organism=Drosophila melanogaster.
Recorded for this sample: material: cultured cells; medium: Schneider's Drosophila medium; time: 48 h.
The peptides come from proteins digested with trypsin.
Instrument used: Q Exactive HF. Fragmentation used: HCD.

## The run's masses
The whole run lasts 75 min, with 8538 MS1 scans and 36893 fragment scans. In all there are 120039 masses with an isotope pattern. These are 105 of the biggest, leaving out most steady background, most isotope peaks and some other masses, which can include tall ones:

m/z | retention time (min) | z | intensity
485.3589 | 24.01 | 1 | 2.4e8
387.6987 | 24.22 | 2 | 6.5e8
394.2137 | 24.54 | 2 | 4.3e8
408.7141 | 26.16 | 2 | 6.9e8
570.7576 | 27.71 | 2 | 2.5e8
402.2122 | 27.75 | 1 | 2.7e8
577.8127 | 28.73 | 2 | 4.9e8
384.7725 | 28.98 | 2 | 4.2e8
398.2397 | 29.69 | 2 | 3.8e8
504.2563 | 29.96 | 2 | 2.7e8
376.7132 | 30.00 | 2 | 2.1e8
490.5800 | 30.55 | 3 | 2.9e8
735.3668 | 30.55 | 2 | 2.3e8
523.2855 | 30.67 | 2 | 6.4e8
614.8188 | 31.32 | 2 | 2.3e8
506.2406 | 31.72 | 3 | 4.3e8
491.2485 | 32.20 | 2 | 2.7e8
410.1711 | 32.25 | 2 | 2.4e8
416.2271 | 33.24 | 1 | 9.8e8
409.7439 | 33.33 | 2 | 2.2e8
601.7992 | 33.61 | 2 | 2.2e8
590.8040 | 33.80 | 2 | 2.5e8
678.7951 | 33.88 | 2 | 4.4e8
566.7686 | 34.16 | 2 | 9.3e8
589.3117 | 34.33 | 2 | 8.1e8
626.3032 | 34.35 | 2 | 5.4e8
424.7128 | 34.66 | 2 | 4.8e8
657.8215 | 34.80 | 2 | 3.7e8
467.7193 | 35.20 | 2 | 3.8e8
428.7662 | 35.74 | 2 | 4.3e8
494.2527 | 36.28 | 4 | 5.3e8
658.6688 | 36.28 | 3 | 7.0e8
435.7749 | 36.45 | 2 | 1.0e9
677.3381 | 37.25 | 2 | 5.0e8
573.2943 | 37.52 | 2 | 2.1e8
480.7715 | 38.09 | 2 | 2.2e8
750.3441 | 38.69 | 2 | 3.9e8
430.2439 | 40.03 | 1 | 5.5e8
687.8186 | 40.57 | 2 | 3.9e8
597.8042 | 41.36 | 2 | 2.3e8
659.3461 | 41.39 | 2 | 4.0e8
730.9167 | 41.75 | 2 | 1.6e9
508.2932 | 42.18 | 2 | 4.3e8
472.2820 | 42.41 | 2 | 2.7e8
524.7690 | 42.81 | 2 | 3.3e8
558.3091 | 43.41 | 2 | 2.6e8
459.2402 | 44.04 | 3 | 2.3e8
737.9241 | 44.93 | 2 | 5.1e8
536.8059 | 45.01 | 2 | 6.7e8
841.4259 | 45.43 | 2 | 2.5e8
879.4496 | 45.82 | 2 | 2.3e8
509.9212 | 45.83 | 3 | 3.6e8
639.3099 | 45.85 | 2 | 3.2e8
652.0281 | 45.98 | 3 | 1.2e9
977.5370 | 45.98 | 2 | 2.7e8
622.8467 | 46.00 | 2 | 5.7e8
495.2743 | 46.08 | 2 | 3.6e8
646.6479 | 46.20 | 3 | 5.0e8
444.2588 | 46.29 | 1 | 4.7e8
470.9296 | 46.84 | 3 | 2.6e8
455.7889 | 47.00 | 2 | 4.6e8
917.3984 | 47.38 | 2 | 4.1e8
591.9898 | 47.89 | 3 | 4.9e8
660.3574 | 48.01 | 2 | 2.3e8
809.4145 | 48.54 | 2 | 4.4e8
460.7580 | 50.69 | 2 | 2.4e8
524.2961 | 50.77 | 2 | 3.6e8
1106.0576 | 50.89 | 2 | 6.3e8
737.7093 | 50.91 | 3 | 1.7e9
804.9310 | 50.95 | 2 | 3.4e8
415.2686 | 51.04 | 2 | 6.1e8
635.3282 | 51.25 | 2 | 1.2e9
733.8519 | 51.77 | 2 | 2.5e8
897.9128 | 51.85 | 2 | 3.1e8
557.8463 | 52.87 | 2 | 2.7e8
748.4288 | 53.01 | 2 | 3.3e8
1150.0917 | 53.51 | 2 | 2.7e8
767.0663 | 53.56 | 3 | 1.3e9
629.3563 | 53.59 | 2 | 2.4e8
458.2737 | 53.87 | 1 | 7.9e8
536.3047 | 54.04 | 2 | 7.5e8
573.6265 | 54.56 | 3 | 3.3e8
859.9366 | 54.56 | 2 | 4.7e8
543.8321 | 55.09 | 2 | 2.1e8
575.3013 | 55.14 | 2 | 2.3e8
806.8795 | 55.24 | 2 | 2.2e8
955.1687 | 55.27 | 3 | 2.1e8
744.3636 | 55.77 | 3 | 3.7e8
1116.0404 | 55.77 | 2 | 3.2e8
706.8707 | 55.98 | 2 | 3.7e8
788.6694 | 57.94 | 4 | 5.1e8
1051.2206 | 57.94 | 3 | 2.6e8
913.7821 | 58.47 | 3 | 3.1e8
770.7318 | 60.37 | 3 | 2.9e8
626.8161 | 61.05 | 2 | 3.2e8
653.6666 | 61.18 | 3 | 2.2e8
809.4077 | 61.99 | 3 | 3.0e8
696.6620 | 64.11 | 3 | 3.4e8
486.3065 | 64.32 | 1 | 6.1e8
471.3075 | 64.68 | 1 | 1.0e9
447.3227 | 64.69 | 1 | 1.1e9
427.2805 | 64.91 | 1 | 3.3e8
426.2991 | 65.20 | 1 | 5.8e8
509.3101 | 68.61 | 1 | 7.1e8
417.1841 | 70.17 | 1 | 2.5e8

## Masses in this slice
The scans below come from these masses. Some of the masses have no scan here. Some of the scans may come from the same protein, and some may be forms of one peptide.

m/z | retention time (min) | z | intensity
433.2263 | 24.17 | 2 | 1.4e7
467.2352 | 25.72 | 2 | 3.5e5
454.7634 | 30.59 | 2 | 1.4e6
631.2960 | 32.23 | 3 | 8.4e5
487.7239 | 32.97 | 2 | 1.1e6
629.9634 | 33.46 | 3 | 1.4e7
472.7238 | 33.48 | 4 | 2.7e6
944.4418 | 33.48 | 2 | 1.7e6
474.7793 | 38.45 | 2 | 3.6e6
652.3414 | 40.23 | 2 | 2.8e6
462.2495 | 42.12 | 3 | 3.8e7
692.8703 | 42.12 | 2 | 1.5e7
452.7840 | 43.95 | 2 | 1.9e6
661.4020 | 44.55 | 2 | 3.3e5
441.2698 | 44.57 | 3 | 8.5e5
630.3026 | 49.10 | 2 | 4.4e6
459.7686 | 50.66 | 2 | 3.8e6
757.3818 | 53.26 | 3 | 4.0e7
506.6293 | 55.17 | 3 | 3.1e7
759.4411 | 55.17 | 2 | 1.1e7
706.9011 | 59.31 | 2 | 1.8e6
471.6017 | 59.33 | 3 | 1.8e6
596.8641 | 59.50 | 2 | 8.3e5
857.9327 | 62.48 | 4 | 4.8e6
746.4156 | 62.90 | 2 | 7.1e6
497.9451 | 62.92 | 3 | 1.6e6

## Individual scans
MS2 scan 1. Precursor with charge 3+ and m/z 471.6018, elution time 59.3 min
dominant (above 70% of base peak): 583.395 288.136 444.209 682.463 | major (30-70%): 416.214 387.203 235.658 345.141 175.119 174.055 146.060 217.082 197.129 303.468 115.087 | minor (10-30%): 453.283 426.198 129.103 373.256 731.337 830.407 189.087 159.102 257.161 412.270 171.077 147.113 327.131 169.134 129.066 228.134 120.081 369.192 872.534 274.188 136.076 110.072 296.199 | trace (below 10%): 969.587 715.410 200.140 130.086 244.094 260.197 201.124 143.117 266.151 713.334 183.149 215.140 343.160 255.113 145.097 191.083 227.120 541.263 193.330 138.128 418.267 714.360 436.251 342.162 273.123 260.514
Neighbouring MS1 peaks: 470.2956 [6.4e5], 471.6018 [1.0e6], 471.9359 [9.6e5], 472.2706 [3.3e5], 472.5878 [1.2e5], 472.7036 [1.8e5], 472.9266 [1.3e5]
Candidate: TDAGVPW[Trp->Kynurenin]VLPVVR
Match confidence: very likely
Alternatives: n/a
Source protein: Aspartate aminotransferase, cytoplasmic (Got1, Q8IHB4)
Fragment ions:
- y(5), 583.395
- PW[Trp->Kynurenin] internal, 288.136
- b(5), 444.209
- y(6), 682.463
- a(5), 416.214
- VPW[Trp->Kynurenin] internal, 387.203
- y(4)(2+), 235.658
- b(4), 345.141
- y(1), 175.119
- b(2), 217.082
- VP internal, 197.129
- y(4)-NH3, 453.283
- b(5)-H2O, 426.198
- y(3), 373.256
- b(7), 731.337
- b(8), 830.407
- a(2), 189.087
- y(2)-NH3, 257.161
- b(4)-H2O, 327.131
- VP-CO internal, 169.134
- AG internal, 129.066
- AGV internal, 228.134
- y(7), 872.534
- y(2), 274.188
- PVV internal, 296.199
- y(8), 969.587
- DAG internal, 244.094
- b(7)-H2O, 713.334
- DAGV internal, 343.160
- b(6), 541.263

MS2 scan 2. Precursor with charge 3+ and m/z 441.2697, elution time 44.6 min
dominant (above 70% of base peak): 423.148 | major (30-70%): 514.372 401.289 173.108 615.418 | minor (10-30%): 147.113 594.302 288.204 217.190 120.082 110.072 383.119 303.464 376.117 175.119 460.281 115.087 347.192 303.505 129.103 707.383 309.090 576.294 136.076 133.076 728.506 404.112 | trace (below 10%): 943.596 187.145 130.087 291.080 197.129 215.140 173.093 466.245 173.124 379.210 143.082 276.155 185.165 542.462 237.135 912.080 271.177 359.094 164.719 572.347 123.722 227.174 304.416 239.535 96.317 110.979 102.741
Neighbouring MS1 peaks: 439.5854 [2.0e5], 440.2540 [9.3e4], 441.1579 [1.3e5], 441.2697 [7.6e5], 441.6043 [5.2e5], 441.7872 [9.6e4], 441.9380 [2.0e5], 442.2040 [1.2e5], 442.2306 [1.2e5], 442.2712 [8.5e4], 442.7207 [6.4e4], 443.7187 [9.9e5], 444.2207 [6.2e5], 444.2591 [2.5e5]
Candidate: AAVHSQLTLLIR
Match confidence: near certain
Alternatives: n/a
Source protein: Aspartate aminotransferase, cytoplasmic (Got1, Q8IHB4)
Fragment ions:
- y(4), 514.372
- y(3), 401.289
- y(5), 615.418
- b(6), 594.302
- y(2), 288.204
- imm H, 110.072
- y(1), 175.119
- a(2), 115.087
- b(7), 707.383
- b(6)-H2O, 576.294
- y(6), 728.506
- y(8), 943.596
- b(5), 466.245
- b(4), 379.210
- b(2), 143.082
- y(2)-NH3, 271.177

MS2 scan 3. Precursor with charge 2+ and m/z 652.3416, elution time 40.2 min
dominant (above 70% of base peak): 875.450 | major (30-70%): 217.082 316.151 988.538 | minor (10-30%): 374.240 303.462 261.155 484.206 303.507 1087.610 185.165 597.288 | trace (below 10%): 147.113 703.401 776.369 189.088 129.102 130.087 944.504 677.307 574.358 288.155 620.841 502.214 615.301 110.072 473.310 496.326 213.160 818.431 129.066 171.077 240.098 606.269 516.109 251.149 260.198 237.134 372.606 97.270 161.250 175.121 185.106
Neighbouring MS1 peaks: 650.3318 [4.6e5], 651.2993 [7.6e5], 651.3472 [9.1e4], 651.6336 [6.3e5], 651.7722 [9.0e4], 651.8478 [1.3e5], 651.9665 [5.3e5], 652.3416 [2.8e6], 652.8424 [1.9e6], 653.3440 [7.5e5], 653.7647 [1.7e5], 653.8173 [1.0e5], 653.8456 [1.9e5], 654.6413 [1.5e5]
Candidate: TDVIGDETVINK
Match confidence: near certain
Alternatives: n/a
Source protein: COP9 signalosome complex subunit 6 (CSN6, Q9VCY3)
Fragment ions:
- y(8), 875.450
- b(2), 217.082
- b(3), 316.151
- y(9), 988.538
- y(3), 374.240
- y(2), 261.155
- y(10), 1087.610
- VI-CO internal, 185.165
- y(1), 147.113
- y(6), 703.401
- a(2), 189.088
- y(1)-H2O, 129.102
- y(1)-NH3, 130.087
- y(5), 574.358
- a(3), 288.155
- y(4), 473.310
- VI internal, 213.160
- y(7), 818.431

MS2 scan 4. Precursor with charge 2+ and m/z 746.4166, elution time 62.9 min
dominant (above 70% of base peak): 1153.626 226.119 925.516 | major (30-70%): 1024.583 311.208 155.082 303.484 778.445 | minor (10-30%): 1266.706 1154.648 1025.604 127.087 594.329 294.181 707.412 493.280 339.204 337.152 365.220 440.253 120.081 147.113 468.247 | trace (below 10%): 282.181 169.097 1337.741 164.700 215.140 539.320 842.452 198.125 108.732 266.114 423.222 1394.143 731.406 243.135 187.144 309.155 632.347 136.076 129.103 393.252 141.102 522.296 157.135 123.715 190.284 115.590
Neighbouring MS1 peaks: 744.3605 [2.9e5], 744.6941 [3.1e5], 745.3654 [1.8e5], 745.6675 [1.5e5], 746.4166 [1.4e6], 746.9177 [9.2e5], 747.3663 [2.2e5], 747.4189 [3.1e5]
Candidate: GPAIEVFALTQAFK
Match confidence: near certain
Alternatives: n/a
Source protein: Aspartate aminotransferase, cytoplasmic (Got1, Q8IHB4)
Fragment ions:
- y(10), 1153.626
- b(3), 226.119
- y(8), 925.516
- y(9), 1024.583
- a(4), 311.208
- b(2), 155.082
- y(7), 778.445
- y(11), 1266.706
- a(2), 127.087
- y(5), 594.329
- y(2), 294.181
- y(6), 707.412
- y(4), 493.280
- b(4), 339.204
- y(3), 365.220
- a(5), 440.253
- imm F, 120.081
- y(1), 147.113
- b(5), 468.247
- PAI internal, 282.181
- PA internal, 169.097
- y(12), 1337.741
- LT internal, 215.140
- a(3), 198.125
- IE internal, 243.135
- LT-CO internal, 187.144
- y(1)-H2O, 129.103
- PA-CO internal, 141.102

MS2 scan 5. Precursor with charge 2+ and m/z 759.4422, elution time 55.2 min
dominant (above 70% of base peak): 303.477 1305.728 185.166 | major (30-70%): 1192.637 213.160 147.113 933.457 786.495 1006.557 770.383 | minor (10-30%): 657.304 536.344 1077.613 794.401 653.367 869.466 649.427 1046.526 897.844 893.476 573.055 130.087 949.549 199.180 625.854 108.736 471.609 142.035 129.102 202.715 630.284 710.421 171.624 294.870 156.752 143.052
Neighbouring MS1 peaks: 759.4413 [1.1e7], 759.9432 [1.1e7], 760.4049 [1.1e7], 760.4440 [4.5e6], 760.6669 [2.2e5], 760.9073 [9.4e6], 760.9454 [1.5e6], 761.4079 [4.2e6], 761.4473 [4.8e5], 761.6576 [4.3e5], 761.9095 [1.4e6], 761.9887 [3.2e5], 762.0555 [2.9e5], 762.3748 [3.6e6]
Candidate: VLIDQYHIYLLK
Match confidence: near certain
Alternatives: n/a
Source protein: Aspartate aminotransferase, cytoplasmic (Got1, Q8IHB4)
Fragment ions:
- y(10), 1305.728
- a(2), 185.166
- y(9), 1192.637
- b(2), 213.160
- y(1), 147.113
- y(6), 786.495
- y(4), 536.344
- y(8), 1077.613
- y(10)(2+), 653.367
- b(7), 869.466
- y(5), 649.427
- y(1)-NH3, 130.087
- y(7), 949.549
- y(1)-H2O, 129.102

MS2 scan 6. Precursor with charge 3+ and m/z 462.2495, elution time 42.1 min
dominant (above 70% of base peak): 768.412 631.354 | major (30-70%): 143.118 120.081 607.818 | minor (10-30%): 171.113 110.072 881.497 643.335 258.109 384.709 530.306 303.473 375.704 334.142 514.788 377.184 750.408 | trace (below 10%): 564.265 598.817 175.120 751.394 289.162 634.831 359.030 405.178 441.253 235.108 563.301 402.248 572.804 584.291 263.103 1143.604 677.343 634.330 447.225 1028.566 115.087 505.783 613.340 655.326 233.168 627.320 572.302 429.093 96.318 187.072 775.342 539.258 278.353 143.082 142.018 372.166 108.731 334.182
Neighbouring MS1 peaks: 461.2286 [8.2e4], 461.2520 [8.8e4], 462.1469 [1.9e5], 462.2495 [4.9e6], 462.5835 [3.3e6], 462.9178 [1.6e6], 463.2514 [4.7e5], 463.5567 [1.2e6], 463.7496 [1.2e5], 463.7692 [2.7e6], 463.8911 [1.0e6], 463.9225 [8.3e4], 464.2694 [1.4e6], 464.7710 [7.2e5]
Candidate: VAADFLHTQLNR
Match confidence: near certain
Alternatives: n/a
Source protein: Aspartate aminotransferase, cytoplasmic (Got1, Q8IHB4)
Fragment ions:
- y(6), 768.412
- y(5), 631.354
- a(2), 143.118
- imm F, 120.081
- y(10)(2+), 607.818
- b(2), 171.113
- imm H, 110.072
- y(7), 881.497
- y(11)(2+), 643.335
- AAD internal, 258.109
- y(6)(2+), 384.709
- y(4), 530.306
- y(6)-H2O(2+), 375.704
- ADF internal, 334.142
- y(8)(2+), 514.788
- y(6)-H2O, 750.408
- y(10)-H2O(2+), 598.817
- y(1), 175.120
- y(2), 289.162
- AADF internal, 405.178
- y(7)(2+), 441.253
- DF-CO internal, 235.108
- y(9)-H2O(2+), 563.301
- y(3), 402.248
- y(9)(2+) iso1, 572.804
- DF internal, 263.103
- y(9), 1143.604
- y(11)-H2O(2+), 634.330
- ADFL internal, 447.225
- y(8), 1028.566
- AA-CO internal, 115.087
- y(8)-H2O(2+), 505.783
- y(5)-H2O, 613.340
- y(9)(2+), 572.302
- AD internal, 187.072
- AA internal, 143.082

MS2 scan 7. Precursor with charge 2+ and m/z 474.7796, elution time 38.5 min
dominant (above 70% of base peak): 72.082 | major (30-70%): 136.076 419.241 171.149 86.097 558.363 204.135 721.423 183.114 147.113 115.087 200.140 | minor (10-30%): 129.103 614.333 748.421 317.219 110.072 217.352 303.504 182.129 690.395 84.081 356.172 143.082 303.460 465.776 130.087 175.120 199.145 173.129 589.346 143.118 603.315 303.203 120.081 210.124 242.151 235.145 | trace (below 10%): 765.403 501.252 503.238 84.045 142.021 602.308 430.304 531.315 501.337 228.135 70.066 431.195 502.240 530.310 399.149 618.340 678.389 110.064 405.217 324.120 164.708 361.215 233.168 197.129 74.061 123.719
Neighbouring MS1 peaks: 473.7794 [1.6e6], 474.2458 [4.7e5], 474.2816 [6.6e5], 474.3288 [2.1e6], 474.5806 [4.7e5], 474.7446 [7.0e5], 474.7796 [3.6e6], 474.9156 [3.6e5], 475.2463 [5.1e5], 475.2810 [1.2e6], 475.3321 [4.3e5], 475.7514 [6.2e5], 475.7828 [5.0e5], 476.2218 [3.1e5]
Candidate: QVYGALIGK
Match confidence: near certain
Alternatives: n/a
Source protein: COP9 signalosome complex subunit 6 (CSN6, Q9VCY3)
Fragment ions:
- imm V, 72.082
- imm Y, 136.076
- imm L/I, 86.097
- y(6), 558.363
- y(2), 204.135
- y(7), 721.423
- y(1), 147.113
- a(2), 200.140
- y(1)-H2O, 129.103
- b(6)-H2O, 614.333
- y(3), 317.219
- imm K-NH3, 84.081
- prec-H2O(2+), 465.776
- y(1)-NH3, 130.087
- b(2)-H2O, 210.124
- GAL internal, 242.151
- b(5)-H2O, 501.252
- imm Q-NH3, 84.045
- y(4), 430.304
- y(5), 501.337
- b(2), 228.135
- b(4)-NH3, 431.195
- b(5)-NH3, 502.240
- YGAL internal, 405.217
- y(7)(2+), 361.215

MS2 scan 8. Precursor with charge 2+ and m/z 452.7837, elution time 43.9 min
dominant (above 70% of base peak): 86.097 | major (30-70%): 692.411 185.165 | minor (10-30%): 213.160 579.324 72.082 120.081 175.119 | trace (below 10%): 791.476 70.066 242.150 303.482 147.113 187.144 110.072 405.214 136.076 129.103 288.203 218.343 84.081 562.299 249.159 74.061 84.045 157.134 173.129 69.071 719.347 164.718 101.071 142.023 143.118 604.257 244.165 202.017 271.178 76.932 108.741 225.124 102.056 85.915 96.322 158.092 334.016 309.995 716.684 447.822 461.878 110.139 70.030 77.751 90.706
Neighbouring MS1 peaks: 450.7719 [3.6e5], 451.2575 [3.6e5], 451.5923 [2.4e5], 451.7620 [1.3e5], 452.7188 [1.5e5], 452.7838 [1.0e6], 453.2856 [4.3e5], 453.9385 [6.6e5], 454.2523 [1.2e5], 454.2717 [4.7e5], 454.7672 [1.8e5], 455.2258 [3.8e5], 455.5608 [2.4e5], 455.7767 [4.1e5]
Candidate: IVLQYIR
Match confidence: very likely
Alternatives: n/a
Source protein: COP9 signalosome complex subunit 6 (CSN6, Q9VCY3)
Fragment ions:
- imm L/I, 86.097
- y(5), 692.411
- a(2), 185.165
- b(2), 213.160
- y(4), 579.324
- imm V, 72.082
- y(1), 175.119
- y(6), 791.476
- LQ internal, 242.150
- LQY internal, 405.214
- imm Y, 136.076
- y(2), 288.203
- y(4)-NH3, 562.299
- imm Q-NH3, 84.045
- imm Q, 101.071
- y(2)-NH3, 271.178
- y(1)-NH3, 158.092

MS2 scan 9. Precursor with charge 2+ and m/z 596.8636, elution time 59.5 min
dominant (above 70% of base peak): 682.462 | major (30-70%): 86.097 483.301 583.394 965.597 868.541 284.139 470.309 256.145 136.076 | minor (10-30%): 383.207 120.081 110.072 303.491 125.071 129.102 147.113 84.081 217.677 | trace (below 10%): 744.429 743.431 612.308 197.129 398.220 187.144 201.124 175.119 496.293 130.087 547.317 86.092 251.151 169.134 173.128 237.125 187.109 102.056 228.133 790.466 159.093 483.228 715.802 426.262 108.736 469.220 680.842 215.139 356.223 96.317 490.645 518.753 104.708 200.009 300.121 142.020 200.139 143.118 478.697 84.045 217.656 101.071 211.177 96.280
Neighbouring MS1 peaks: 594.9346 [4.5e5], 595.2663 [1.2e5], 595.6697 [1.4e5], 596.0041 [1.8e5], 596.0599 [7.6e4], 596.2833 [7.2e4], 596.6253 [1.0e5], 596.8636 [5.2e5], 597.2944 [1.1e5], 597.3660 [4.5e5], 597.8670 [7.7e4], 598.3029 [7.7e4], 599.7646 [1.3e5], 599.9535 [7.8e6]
Against scan 1, this peptide measures about 220.07 Da lighter. Shared peaks include that scan's y(1), y(5) and y(6).
Candidate: AGVPWVLPVVR
Match confidence: near certain
Alternatives: n/a
Source protein: Aspartate aminotransferase, cytoplasmic (Got1, Q8IHB4)
Fragment ions:
- y(6), 682.462
- imm L/I, 86.097
- y(8)(2+), 483.301
- y(5), 583.394
- y(8), 965.597
- y(7), 868.541
- PW internal, 284.139
- y(4), 470.309
- PW-CO internal, 256.145
- VPW internal, 383.207
- VP internal, 197.129
- y(1), 175.119
- PWVL internal, 496.293
- VP-CO internal, 169.134
- b(3), 228.133
- imm W, 159.093
- y(7)-NH3(2+), 426.262
- a(3), 200.139
- a(2), 101.071

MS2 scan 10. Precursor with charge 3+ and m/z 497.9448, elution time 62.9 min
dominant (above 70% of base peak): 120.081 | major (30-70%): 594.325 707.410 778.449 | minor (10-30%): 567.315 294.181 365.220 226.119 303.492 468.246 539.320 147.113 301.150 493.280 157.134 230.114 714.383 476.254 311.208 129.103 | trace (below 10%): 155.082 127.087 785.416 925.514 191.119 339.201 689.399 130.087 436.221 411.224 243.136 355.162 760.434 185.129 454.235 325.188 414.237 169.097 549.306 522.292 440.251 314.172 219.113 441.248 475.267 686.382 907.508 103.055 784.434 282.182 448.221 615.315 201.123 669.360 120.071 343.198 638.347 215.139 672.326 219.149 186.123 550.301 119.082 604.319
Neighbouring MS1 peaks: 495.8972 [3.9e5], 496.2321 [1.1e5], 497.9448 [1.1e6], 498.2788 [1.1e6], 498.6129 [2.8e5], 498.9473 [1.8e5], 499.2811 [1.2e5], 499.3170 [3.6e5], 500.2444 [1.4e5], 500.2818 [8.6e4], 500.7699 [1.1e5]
The same neutral mass as scan 4, in a different charge state and at about the same time. Recurring here: that scan's y(1), y(2), y(3), y(4), y(5), y(6), y(7) and y(8).
Candidate: GPAIEVFALTQAFK
Match confidence: near certain
Alternatives: n/a
Source protein: Aspartate aminotransferase, cytoplasmic (Got1, Q8IHB4)
Fragment ions:
- imm F, 120.081
- y(5), 594.325
- y(6), 707.410
- y(7), 778.449
- b(6), 567.315
- y(2), 294.181
- y(3), 365.220
- b(3), 226.119
- b(5), 468.246
- a(6), 539.320
- y(1), 147.113
- TQA internal, 301.150
- y(4), 493.280
- AI-CO internal, 157.134
- TQ internal, 230.114
- b(7), 714.383
- y(4)-NH3, 476.254
- a(4), 311.208
- y(1)-H2O, 129.103
- b(2), 155.082
- a(2), 127.087
- b(8), 785.416
- y(8), 925.514
- FA-CO internal, 191.119
- b(4), 339.201
- y(6)-H2O, 689.399
- y(1)-NH3, 130.087
- PAIE internal, 411.224
- IE internal, 243.136
- y(7)-H2O, 760.434
- AI internal, 185.129
- LTQ-H2O internal, 325.188
- ALTQ internal, 414.237
- PA internal, 169.097
- b(6)-H2O, 549.306
- a(5), 440.251
- AIE internal, 314.172
- FA internal, 219.113
- y(4)-H2O, 475.267
- y(8)-H2O, 907.508
- PAI internal, 282.182
- TQAF internal, 448.221
- LTQ internal, 343.198
- LT internal, 215.139

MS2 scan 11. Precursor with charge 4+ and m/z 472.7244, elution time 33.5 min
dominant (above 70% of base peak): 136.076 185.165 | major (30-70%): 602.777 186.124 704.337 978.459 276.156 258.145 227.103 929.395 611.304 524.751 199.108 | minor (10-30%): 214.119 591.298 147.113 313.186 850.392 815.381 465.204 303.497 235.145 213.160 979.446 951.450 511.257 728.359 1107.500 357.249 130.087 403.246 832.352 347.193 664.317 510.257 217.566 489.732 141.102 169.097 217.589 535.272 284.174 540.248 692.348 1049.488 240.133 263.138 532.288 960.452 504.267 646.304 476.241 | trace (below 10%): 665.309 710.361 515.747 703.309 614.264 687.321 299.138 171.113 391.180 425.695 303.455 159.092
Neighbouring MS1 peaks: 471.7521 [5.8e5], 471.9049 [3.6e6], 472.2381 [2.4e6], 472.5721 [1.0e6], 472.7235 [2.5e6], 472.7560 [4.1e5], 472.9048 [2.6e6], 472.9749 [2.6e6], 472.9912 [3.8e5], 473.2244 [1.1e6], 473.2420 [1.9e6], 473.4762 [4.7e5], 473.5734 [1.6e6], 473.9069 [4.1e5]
Candidate: NVVYYSNPTWENHHK
Match confidence: near certain
Alternatives: n/a
Source protein: Aspartate aminotransferase, cytoplasmic (Got1, Q8IHB4)
Fragment ions:
- imm Y, 136.076
- a(2), 186.124
- y(8)(2+), 524.751
- b(2), 214.119
- y(1), 147.113
- b(3), 313.186
- y(6), 850.392
- y(7), 951.450
- y(1)-NH3, 130.087
- y(5), 664.317
- y(4), 535.272
- y(2), 284.174
- y(5)-H2O, 646.304
- y(8)-H2O(2+), 515.747
- SNP internal, 299.138
- y(6)(2+), 425.695
- imm W, 159.092
Further peaks fit a co-eluting peptide: RFVEGDVTYAEK (3+, m/z 471.90): y(2) 276.156, y(3) 347.193, b(3) 403.246, y(4) 510.257, b(4) 532.288, y(5) 611.304, b(6) 704.337

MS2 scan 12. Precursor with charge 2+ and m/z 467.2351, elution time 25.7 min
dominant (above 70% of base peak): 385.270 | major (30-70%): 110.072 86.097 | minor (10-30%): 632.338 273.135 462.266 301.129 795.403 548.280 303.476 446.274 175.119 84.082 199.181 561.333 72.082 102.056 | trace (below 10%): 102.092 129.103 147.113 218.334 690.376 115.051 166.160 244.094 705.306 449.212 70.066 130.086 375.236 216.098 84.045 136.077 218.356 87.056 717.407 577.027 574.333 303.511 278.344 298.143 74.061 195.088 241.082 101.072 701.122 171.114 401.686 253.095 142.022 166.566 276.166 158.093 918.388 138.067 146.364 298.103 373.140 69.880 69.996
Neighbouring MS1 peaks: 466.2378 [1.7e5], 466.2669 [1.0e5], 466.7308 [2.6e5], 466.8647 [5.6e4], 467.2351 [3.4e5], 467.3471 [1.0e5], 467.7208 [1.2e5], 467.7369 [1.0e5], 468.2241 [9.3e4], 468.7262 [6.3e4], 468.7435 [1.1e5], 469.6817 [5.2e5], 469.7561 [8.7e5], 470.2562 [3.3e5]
Candidate: GGEEVSVTR
Match confidence: near certain
Alternatives: n/a
Source protein: GM08670p (Polr3D, Q95S56)
Fragment ions:
- y(4), 462.266
- y(1), 175.119
- y(5), 561.333
- imm V, 72.082
- imm E, 102.056
- y(6), 690.376
- b(2), 115.051
- b(3), 244.094
- y(3), 375.236
- a(3), 216.098
- imm E-H2O, 84.045
- a(2), 87.056
- imm T, 74.061
- y(2), 276.166
- y(1)-NH3, 158.093
- b(4), 373.140

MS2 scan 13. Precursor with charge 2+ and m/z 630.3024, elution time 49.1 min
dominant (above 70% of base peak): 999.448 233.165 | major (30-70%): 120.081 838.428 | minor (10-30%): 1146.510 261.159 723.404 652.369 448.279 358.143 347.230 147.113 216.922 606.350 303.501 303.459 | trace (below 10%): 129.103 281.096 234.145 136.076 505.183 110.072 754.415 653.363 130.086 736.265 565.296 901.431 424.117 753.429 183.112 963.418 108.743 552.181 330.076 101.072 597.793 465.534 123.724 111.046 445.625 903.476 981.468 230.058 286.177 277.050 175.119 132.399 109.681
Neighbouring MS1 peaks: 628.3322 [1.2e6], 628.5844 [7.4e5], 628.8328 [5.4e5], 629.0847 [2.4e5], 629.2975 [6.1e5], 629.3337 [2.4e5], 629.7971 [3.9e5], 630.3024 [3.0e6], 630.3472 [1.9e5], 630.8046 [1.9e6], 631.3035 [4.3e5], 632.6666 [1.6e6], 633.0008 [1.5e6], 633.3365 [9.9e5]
Candidate: IFC[+58.0055]DAGFTTVK
Match confidence: very likely
Alternatives: n/a
Source protein: Aspartate aminotransferase, cytoplasmic (Got1, Q8IHB4)
Fragment ions:
- y(9), 999.448
- a(2), 233.165
- imm F, 120.081
- y(8), 838.428
- y(10), 1146.510
- b(2), 261.159
- y(7), 723.404
- y(6), 652.369
- y(4), 448.279
- y(3), 347.230
- y(1), 147.113
- y(1)-H2O, 129.103
- y(1)-NH3, 130.086
- FC[+58.0055]D internal, 424.117
- C[+58.0055]D internal, 277.050

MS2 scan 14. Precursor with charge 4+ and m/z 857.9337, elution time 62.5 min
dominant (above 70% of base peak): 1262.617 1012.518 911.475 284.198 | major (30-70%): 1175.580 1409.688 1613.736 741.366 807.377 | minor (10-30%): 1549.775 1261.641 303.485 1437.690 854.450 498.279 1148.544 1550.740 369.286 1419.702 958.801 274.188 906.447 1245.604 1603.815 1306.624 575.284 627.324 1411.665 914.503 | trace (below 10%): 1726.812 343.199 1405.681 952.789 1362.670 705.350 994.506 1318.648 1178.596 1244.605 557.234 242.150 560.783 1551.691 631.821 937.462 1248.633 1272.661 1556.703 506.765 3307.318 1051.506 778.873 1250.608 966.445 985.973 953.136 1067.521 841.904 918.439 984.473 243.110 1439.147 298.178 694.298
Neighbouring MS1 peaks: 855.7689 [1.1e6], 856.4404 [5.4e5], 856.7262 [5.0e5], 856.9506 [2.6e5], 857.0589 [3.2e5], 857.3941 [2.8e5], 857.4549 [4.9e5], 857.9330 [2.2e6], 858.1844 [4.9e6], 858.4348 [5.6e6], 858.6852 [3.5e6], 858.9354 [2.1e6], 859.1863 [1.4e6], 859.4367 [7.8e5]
Candidate: LVALGTPGTWDHIVNQIGM[Oxidation]FSYTGLNESHVR
Match confidence: near certain
Alternatives: n/a
Source protein: Aspartate aminotransferase, cytoplasmic (Got1, Q8IHB4)
Fragment ions:
- y(11), 1262.617
- y(9), 1012.518
- y(8), 911.475
- b(3), 284.198
- y(10), 1175.580
- y(12), 1409.688
- y(14), 1613.736
- y(6), 741.366
- y(14)(2+), 807.377
- y(25)(2+), 1437.690
- y(7), 854.450
- y(4), 498.279
- y(25)(3+), 958.801
- y(2), 274.188
- y(11)-NH3, 1245.604
- y(5), 627.324
- y(15), 1726.812
- ALGT internal, 343.199
- y(25)-CH4SO(2+), 1405.681
- y(12)(2+), 705.350
- y(9)-H2O, 994.506
- y(11)-H2O, 1244.605
- PGTWD internal, 557.234
- QI internal, 242.150
- y(11)(2+), 631.821
- b(12), 1248.633
- y(13), 1556.703
- y(9)(2+), 506.765
- y(13)(2+), 778.873
- b(23)-H2O(2+), 1250.608
- NQ internal, 243.110
- PGTWDH internal, 694.298

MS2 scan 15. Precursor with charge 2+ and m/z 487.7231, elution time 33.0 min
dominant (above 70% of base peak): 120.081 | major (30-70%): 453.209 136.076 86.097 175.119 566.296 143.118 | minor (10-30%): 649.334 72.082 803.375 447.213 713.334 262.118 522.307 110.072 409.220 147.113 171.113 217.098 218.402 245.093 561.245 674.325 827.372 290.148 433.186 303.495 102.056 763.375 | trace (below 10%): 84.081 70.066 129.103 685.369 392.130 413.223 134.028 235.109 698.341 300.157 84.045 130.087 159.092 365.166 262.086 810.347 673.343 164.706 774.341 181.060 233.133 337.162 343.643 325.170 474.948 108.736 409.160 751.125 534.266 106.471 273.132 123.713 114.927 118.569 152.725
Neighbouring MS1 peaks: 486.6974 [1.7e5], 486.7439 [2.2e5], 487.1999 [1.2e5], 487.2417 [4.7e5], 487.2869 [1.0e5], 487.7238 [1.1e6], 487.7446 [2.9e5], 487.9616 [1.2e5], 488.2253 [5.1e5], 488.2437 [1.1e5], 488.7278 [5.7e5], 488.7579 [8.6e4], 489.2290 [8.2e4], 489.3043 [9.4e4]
Candidate: FNM[Oxidation]LYDR
Match confidence: near certain
Alternatives: n/a
Source protein: COP9 signalosome complex subunit 6 (CSN6, Q9VCY3)
Fragment ions:
- imm F, 120.081
- y(3), 453.209
- imm Y, 136.076
- imm L/I, 86.097
- y(1), 175.119
- y(4), 566.296
- y(5)-CH4SO, 649.334
- y(5), 713.334
- b(2), 262.118
- b(2)-NH3, 245.093
- y(6), 827.372
- y(2), 290.148
- y(6)-CH4SO, 763.375
- b(3)-NH3, 392.130
- NM[Oxidation] internal, 262.086
- y(6)-NH3, 810.347
- b(3), 409.160

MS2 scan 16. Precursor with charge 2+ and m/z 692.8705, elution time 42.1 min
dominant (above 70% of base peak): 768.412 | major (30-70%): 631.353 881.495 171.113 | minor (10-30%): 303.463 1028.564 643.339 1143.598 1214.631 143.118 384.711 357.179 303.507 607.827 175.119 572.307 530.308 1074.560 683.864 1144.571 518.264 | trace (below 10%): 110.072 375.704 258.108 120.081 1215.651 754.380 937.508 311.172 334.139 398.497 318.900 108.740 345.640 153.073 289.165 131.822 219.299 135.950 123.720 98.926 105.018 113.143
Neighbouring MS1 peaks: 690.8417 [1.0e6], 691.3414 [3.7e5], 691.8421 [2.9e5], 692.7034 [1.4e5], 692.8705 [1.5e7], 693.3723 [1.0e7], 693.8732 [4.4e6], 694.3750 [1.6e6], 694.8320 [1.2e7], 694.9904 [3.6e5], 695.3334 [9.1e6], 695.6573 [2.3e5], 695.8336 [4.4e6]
The same neutral mass as scan 6, in a different charge state and at about the same time. Recurring here: that scan's y(6), y(6)(2+), y(7), y(8), y(9), y(9)(2+), y(10)(2+) and y(11)(2+).
Candidate: VAADFLHTQLNR
Match confidence: near certain
Alternatives: n/a
Source protein: Aspartate aminotransferase, cytoplasmic (Got1, Q8IHB4)
Fragment ions:
- y(6), 768.412
- y(5), 631.353
- y(7), 881.495
- b(2), 171.113
- y(8), 1028.564
- y(11)(2+), 643.339
- y(9), 1143.598
- y(10), 1214.631
- a(2), 143.118
- y(6)(2+), 384.711
- b(4), 357.179
- y(10)(2+), 607.827
- y(1), 175.119
- y(9)(2+), 572.307
- y(4), 530.308
- prec-H2O(2+), 683.864
- imm H, 110.072
- y(6)-H2O(2+), 375.704
- AAD internal, 258.108
- imm F, 120.081
- b(7), 754.380
- ADF internal, 334.139
- y(2), 289.165

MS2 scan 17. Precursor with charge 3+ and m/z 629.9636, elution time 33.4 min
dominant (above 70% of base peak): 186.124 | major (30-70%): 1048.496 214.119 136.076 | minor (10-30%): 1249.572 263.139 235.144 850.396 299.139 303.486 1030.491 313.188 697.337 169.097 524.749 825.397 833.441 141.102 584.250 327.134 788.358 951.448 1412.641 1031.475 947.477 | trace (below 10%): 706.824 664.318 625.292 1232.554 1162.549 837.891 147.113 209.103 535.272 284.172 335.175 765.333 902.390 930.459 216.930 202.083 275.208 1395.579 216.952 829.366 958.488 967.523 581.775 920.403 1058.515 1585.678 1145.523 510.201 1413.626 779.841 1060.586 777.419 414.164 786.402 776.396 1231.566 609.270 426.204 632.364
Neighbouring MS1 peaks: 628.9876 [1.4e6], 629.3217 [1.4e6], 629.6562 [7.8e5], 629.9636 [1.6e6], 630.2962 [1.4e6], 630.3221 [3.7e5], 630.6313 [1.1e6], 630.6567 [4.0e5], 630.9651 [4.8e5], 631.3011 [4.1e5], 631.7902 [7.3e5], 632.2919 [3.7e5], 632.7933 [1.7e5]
The same neutral mass as scan 11, in a different charge state and at about the same time. The peaks in common include scan 11's b(3), y(1), y(2), y(4), y(5), y(6), y(7) and y(8)(2+).
Candidate: NVVYYSNPTWENHHK
Match confidence: near certain
Alternatives: n/a
Source protein: Aspartate aminotransferase, cytoplasmic (Got1, Q8IHB4)
Fragment ions:
- a(2), 186.124
- y(8), 1048.496
- b(2), 214.119
- imm Y, 136.076
- y(10), 1249.572
- VY internal, 263.139
- VY-CO internal, 235.144
- y(6), 850.396
- YY-CO internal, 299.139
- y(8)-H2O, 1030.491
- b(3), 313.188
- y(8)(2+), 524.749
- YY internal, 327.134
- y(12)(2+), 788.358
- y(7), 951.448
- y(11), 1412.641
- y(8)-NH3, 1031.475
- y(11)(2+), 706.824
- y(5), 664.318
- y(10)(2+), 625.292
- y(10)-NH3, 1232.554
- y(9), 1162.549
- y(13)(2+), 837.891
- y(1), 147.113
- y(4), 535.272
- y(2), 284.172
- PTWENH internal, 765.333
- SN internal, 202.083
- y(13)-NH3(2+), 829.366
- y(9)(2+), 581.775
- y(9)-NH3, 1145.523
- y(12)-NH3(2+), 779.841
- YYS internal, 414.164
- y(10)-H2O, 1231.566
- VYY internal, 426.204

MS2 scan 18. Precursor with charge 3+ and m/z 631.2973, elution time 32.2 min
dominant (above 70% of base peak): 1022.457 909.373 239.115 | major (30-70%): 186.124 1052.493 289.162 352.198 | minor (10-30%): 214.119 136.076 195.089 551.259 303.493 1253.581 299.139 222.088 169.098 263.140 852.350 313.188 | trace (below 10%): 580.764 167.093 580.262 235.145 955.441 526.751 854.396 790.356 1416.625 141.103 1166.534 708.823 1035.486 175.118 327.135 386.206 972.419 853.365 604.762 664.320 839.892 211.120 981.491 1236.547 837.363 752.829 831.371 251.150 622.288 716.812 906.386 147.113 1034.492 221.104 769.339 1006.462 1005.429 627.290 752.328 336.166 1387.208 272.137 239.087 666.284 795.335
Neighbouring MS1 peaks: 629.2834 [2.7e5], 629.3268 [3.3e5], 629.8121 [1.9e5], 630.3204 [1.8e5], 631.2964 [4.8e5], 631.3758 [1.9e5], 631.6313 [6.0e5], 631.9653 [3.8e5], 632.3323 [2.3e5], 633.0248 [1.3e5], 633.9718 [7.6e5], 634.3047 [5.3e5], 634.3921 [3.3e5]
Relative to scan 17, this peptide measures about 4.00 Da heavier. Shared peaks include scan 17's b(2), b(3), y(1) and y(5). Shifted by that mass, divided by the ion's charge: scan 17's y(6) to 854.396, y(7) to 955.441, y(8) to 1052.493, y(8)(2+) to 526.751, y(9) to 1166.534.
Candidate: NVVYYSNPTW[Trp->Kynurenin]ENHHK
Match confidence: very likely
Alternatives: n/a
Source protein: Aspartate aminotransferase, cytoplasmic (Got1, Q8IHB4)
Fragment ions:
- a(2), 186.124
- y(8), 1052.493
- b(2), 214.119
- imm Y, 136.076
- y(10), 1253.581
- b(3), 313.188
- y(7), 955.441
- y(8)(2+), 526.751
- y(6), 854.396
- y(12)(2+), 790.356
- y(11), 1416.625
- y(9), 1166.534
- y(11)(2+), 708.823
- y(5), 664.320
- y(13)(2+), 839.892
- y(3)(2+), 211.120
- y(10)-NH3, 1236.547
- y(6)-NH3, 837.363
- y(13)-NH3(2+), 831.371
- b(5)-NH3, 622.288
- y(1), 147.113
- y(8)-H2O, 1034.492
- y(10)(2+), 627.290

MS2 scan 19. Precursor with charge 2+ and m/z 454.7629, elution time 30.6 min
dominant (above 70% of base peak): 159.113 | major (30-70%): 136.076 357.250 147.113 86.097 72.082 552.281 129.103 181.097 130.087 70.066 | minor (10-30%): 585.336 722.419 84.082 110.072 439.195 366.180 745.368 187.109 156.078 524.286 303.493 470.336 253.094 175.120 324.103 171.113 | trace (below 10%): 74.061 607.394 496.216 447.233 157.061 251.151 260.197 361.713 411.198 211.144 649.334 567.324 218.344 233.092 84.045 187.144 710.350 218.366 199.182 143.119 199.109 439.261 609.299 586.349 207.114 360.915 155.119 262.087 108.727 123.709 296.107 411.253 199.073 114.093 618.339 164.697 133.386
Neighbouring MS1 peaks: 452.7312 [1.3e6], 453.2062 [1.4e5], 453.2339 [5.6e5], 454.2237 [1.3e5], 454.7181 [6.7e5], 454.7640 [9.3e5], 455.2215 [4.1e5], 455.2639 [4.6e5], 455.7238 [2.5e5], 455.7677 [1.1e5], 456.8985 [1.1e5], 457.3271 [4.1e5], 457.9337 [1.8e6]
Candidate: SVDHLPLK
Match confidence: near certain
Alternatives: n/a
Source protein: COP9 signalosome complex subunit 6 (CSN6, Q9VCY3)
Fragment ions:
- a(2), 159.113
- y(3), 357.250
- y(1), 147.113
- imm L/I, 86.097
- imm V, 72.082
- b(5), 552.281
- y(1)-H2O, 129.103
- y(1)-NH3, 130.087
- imm P, 70.066
- y(6), 722.419
- imm K-NH3, 84.082
- imm H, 110.072
- b(4), 439.195
- DHL internal, 366.180
- b(2), 187.109
- a(5), 524.286
- y(4), 470.336
- DH internal, 253.094
- y(5), 607.394
- HL internal, 251.151
- y(2), 260.197
- y(6)(2+), 361.713
- a(4), 411.198
- LP internal, 211.144
- b(6), 649.334
- y(7)(2+), 411.253

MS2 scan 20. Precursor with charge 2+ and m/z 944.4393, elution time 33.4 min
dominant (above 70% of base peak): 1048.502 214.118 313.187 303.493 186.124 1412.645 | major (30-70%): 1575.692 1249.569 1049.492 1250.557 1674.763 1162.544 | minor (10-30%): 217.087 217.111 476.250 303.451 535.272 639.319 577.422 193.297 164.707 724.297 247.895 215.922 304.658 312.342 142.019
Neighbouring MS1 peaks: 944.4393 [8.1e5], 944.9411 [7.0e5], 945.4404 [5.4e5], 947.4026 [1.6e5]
Same neutral mass as scan 11, at another charge and at about the same time. Recurring here: scan 11's b(2), b(3) and y(4).
Candidate: NVVYYSNPTWENHHK
Match confidence: near certain
Alternatives: n/a
Source protein: Aspartate aminotransferase, cytoplasmic (Got1, Q8IHB4)
Fragment ions:
- y(8), 1048.502
- b(2), 214.118
- b(3), 313.187
- a(2), 186.124
- y(11), 1412.645
- y(12), 1575.692
- y(10), 1249.569
- y(13), 1674.763
- y(9), 1162.544
- b(4), 476.250
- y(4), 535.272
- b(5), 639.319

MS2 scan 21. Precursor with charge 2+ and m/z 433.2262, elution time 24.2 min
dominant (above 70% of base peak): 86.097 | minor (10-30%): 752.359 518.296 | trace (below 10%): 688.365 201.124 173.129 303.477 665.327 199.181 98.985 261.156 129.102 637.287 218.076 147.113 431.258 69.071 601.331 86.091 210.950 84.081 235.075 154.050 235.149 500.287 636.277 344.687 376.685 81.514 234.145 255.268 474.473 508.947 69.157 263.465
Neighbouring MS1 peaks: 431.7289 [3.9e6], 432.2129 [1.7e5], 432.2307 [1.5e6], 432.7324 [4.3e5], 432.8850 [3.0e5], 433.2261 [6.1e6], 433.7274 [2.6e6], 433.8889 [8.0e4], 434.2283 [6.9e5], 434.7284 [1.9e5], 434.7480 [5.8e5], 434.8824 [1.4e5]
Candidate: ISM[Oxidation]SGLNK
Match confidence: near certain
Alternatives: n/a
Source protein: Aspartate aminotransferase, cytoplasmic (Got1, Q8IHB4)
Fragment ions:
- imm L/I, 86.097
- y(7), 752.359
- y(5), 518.296
- y(7)-CH4SO, 688.365
- b(2), 201.124
- a(2), 173.129
- y(6), 665.327
- y(2), 261.156
- y(1)-H2O, 129.102
- y(1), 147.113
- y(4), 431.258
- y(6)-CH4SO, 601.331
- imm K-NH3, 84.081
- SM[Oxidation] internal, 235.075
- y(5)-H2O, 500.287
- y(7)-CH4SO(2+), 344.687
- y(7)(2+), 376.685

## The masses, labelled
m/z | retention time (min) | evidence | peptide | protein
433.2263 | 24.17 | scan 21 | ISM[Oxidation]SGLNK | Got1
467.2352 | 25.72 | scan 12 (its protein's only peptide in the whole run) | GGEEVSVTR | Polr3D (rests on one peptide)
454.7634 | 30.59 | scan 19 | SVDHLPLK | CSN6
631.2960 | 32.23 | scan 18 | NVVYYSNPTW[Trp->Kynurenin]ENHHK | Got1
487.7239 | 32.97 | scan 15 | FNM[Oxidation]LYDR | CSN6
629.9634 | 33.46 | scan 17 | NVVYYSNPTWENHHK | Got1
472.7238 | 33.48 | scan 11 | NVVYYSNPTWENHHK | Got1
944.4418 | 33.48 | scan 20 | NVVYYSNPTWENHHK | Got1
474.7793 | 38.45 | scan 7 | QVYGALIGK | CSN6
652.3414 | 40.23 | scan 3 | TDVIGDETVINK | CSN6
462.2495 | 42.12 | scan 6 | VAADFLHTQLNR | Got1
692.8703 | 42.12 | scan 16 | VAADFLHTQLNR | Got1
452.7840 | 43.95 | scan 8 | IVLQYIR | CSN6
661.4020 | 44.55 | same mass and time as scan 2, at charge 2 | AAVHSQLTLLIR | Got1
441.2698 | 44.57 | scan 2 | AAVHSQLTLLIR | Got1
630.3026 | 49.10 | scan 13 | IFC[+58.0055]DAGFTTVK | Got1
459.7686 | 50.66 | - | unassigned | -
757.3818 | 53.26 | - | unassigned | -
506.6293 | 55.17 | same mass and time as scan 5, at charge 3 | VLIDQYHIYLLK | Got1
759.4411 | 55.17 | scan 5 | VLIDQYHIYLLK | Got1
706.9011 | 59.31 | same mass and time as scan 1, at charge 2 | TDAGVPW[Trp->Kynurenin]VLPVVR | Got1
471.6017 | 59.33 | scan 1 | TDAGVPW[Trp->Kynurenin]VLPVVR | Got1
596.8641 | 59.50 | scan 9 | AGVPWVLPVVR | Got1
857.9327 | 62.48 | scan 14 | LVALGTPGTWDHIVNQIGM[Oxidation]FSYTGLNESHVR | Got1
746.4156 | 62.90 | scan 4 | GPAIEVFALTQAFK | Got1
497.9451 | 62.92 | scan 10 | GPAIEVFALTQAFK | Got1

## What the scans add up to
- Scans 1, 2, 4, 5, 6, 9, 10, 11, 13, 14, 16, 17, 18, 20 and 21: 10 peptides of Aspartate aminotransferase, cytoplasmic (Got1, Q8IHB4). These scans cover residues 42-55, 72-84, 144-181, 306-317, 366-408 and 412-419 of its 448 residues.
- Scans 3, 7, 8, 15 and 19: 5 peptides of COP9 signalosome complex subunit 6 (CSN6, Q9VCY3). These scans cover residues 80-88, 104-115, 173-180, 251-257 and 323-329 of its 341 residues.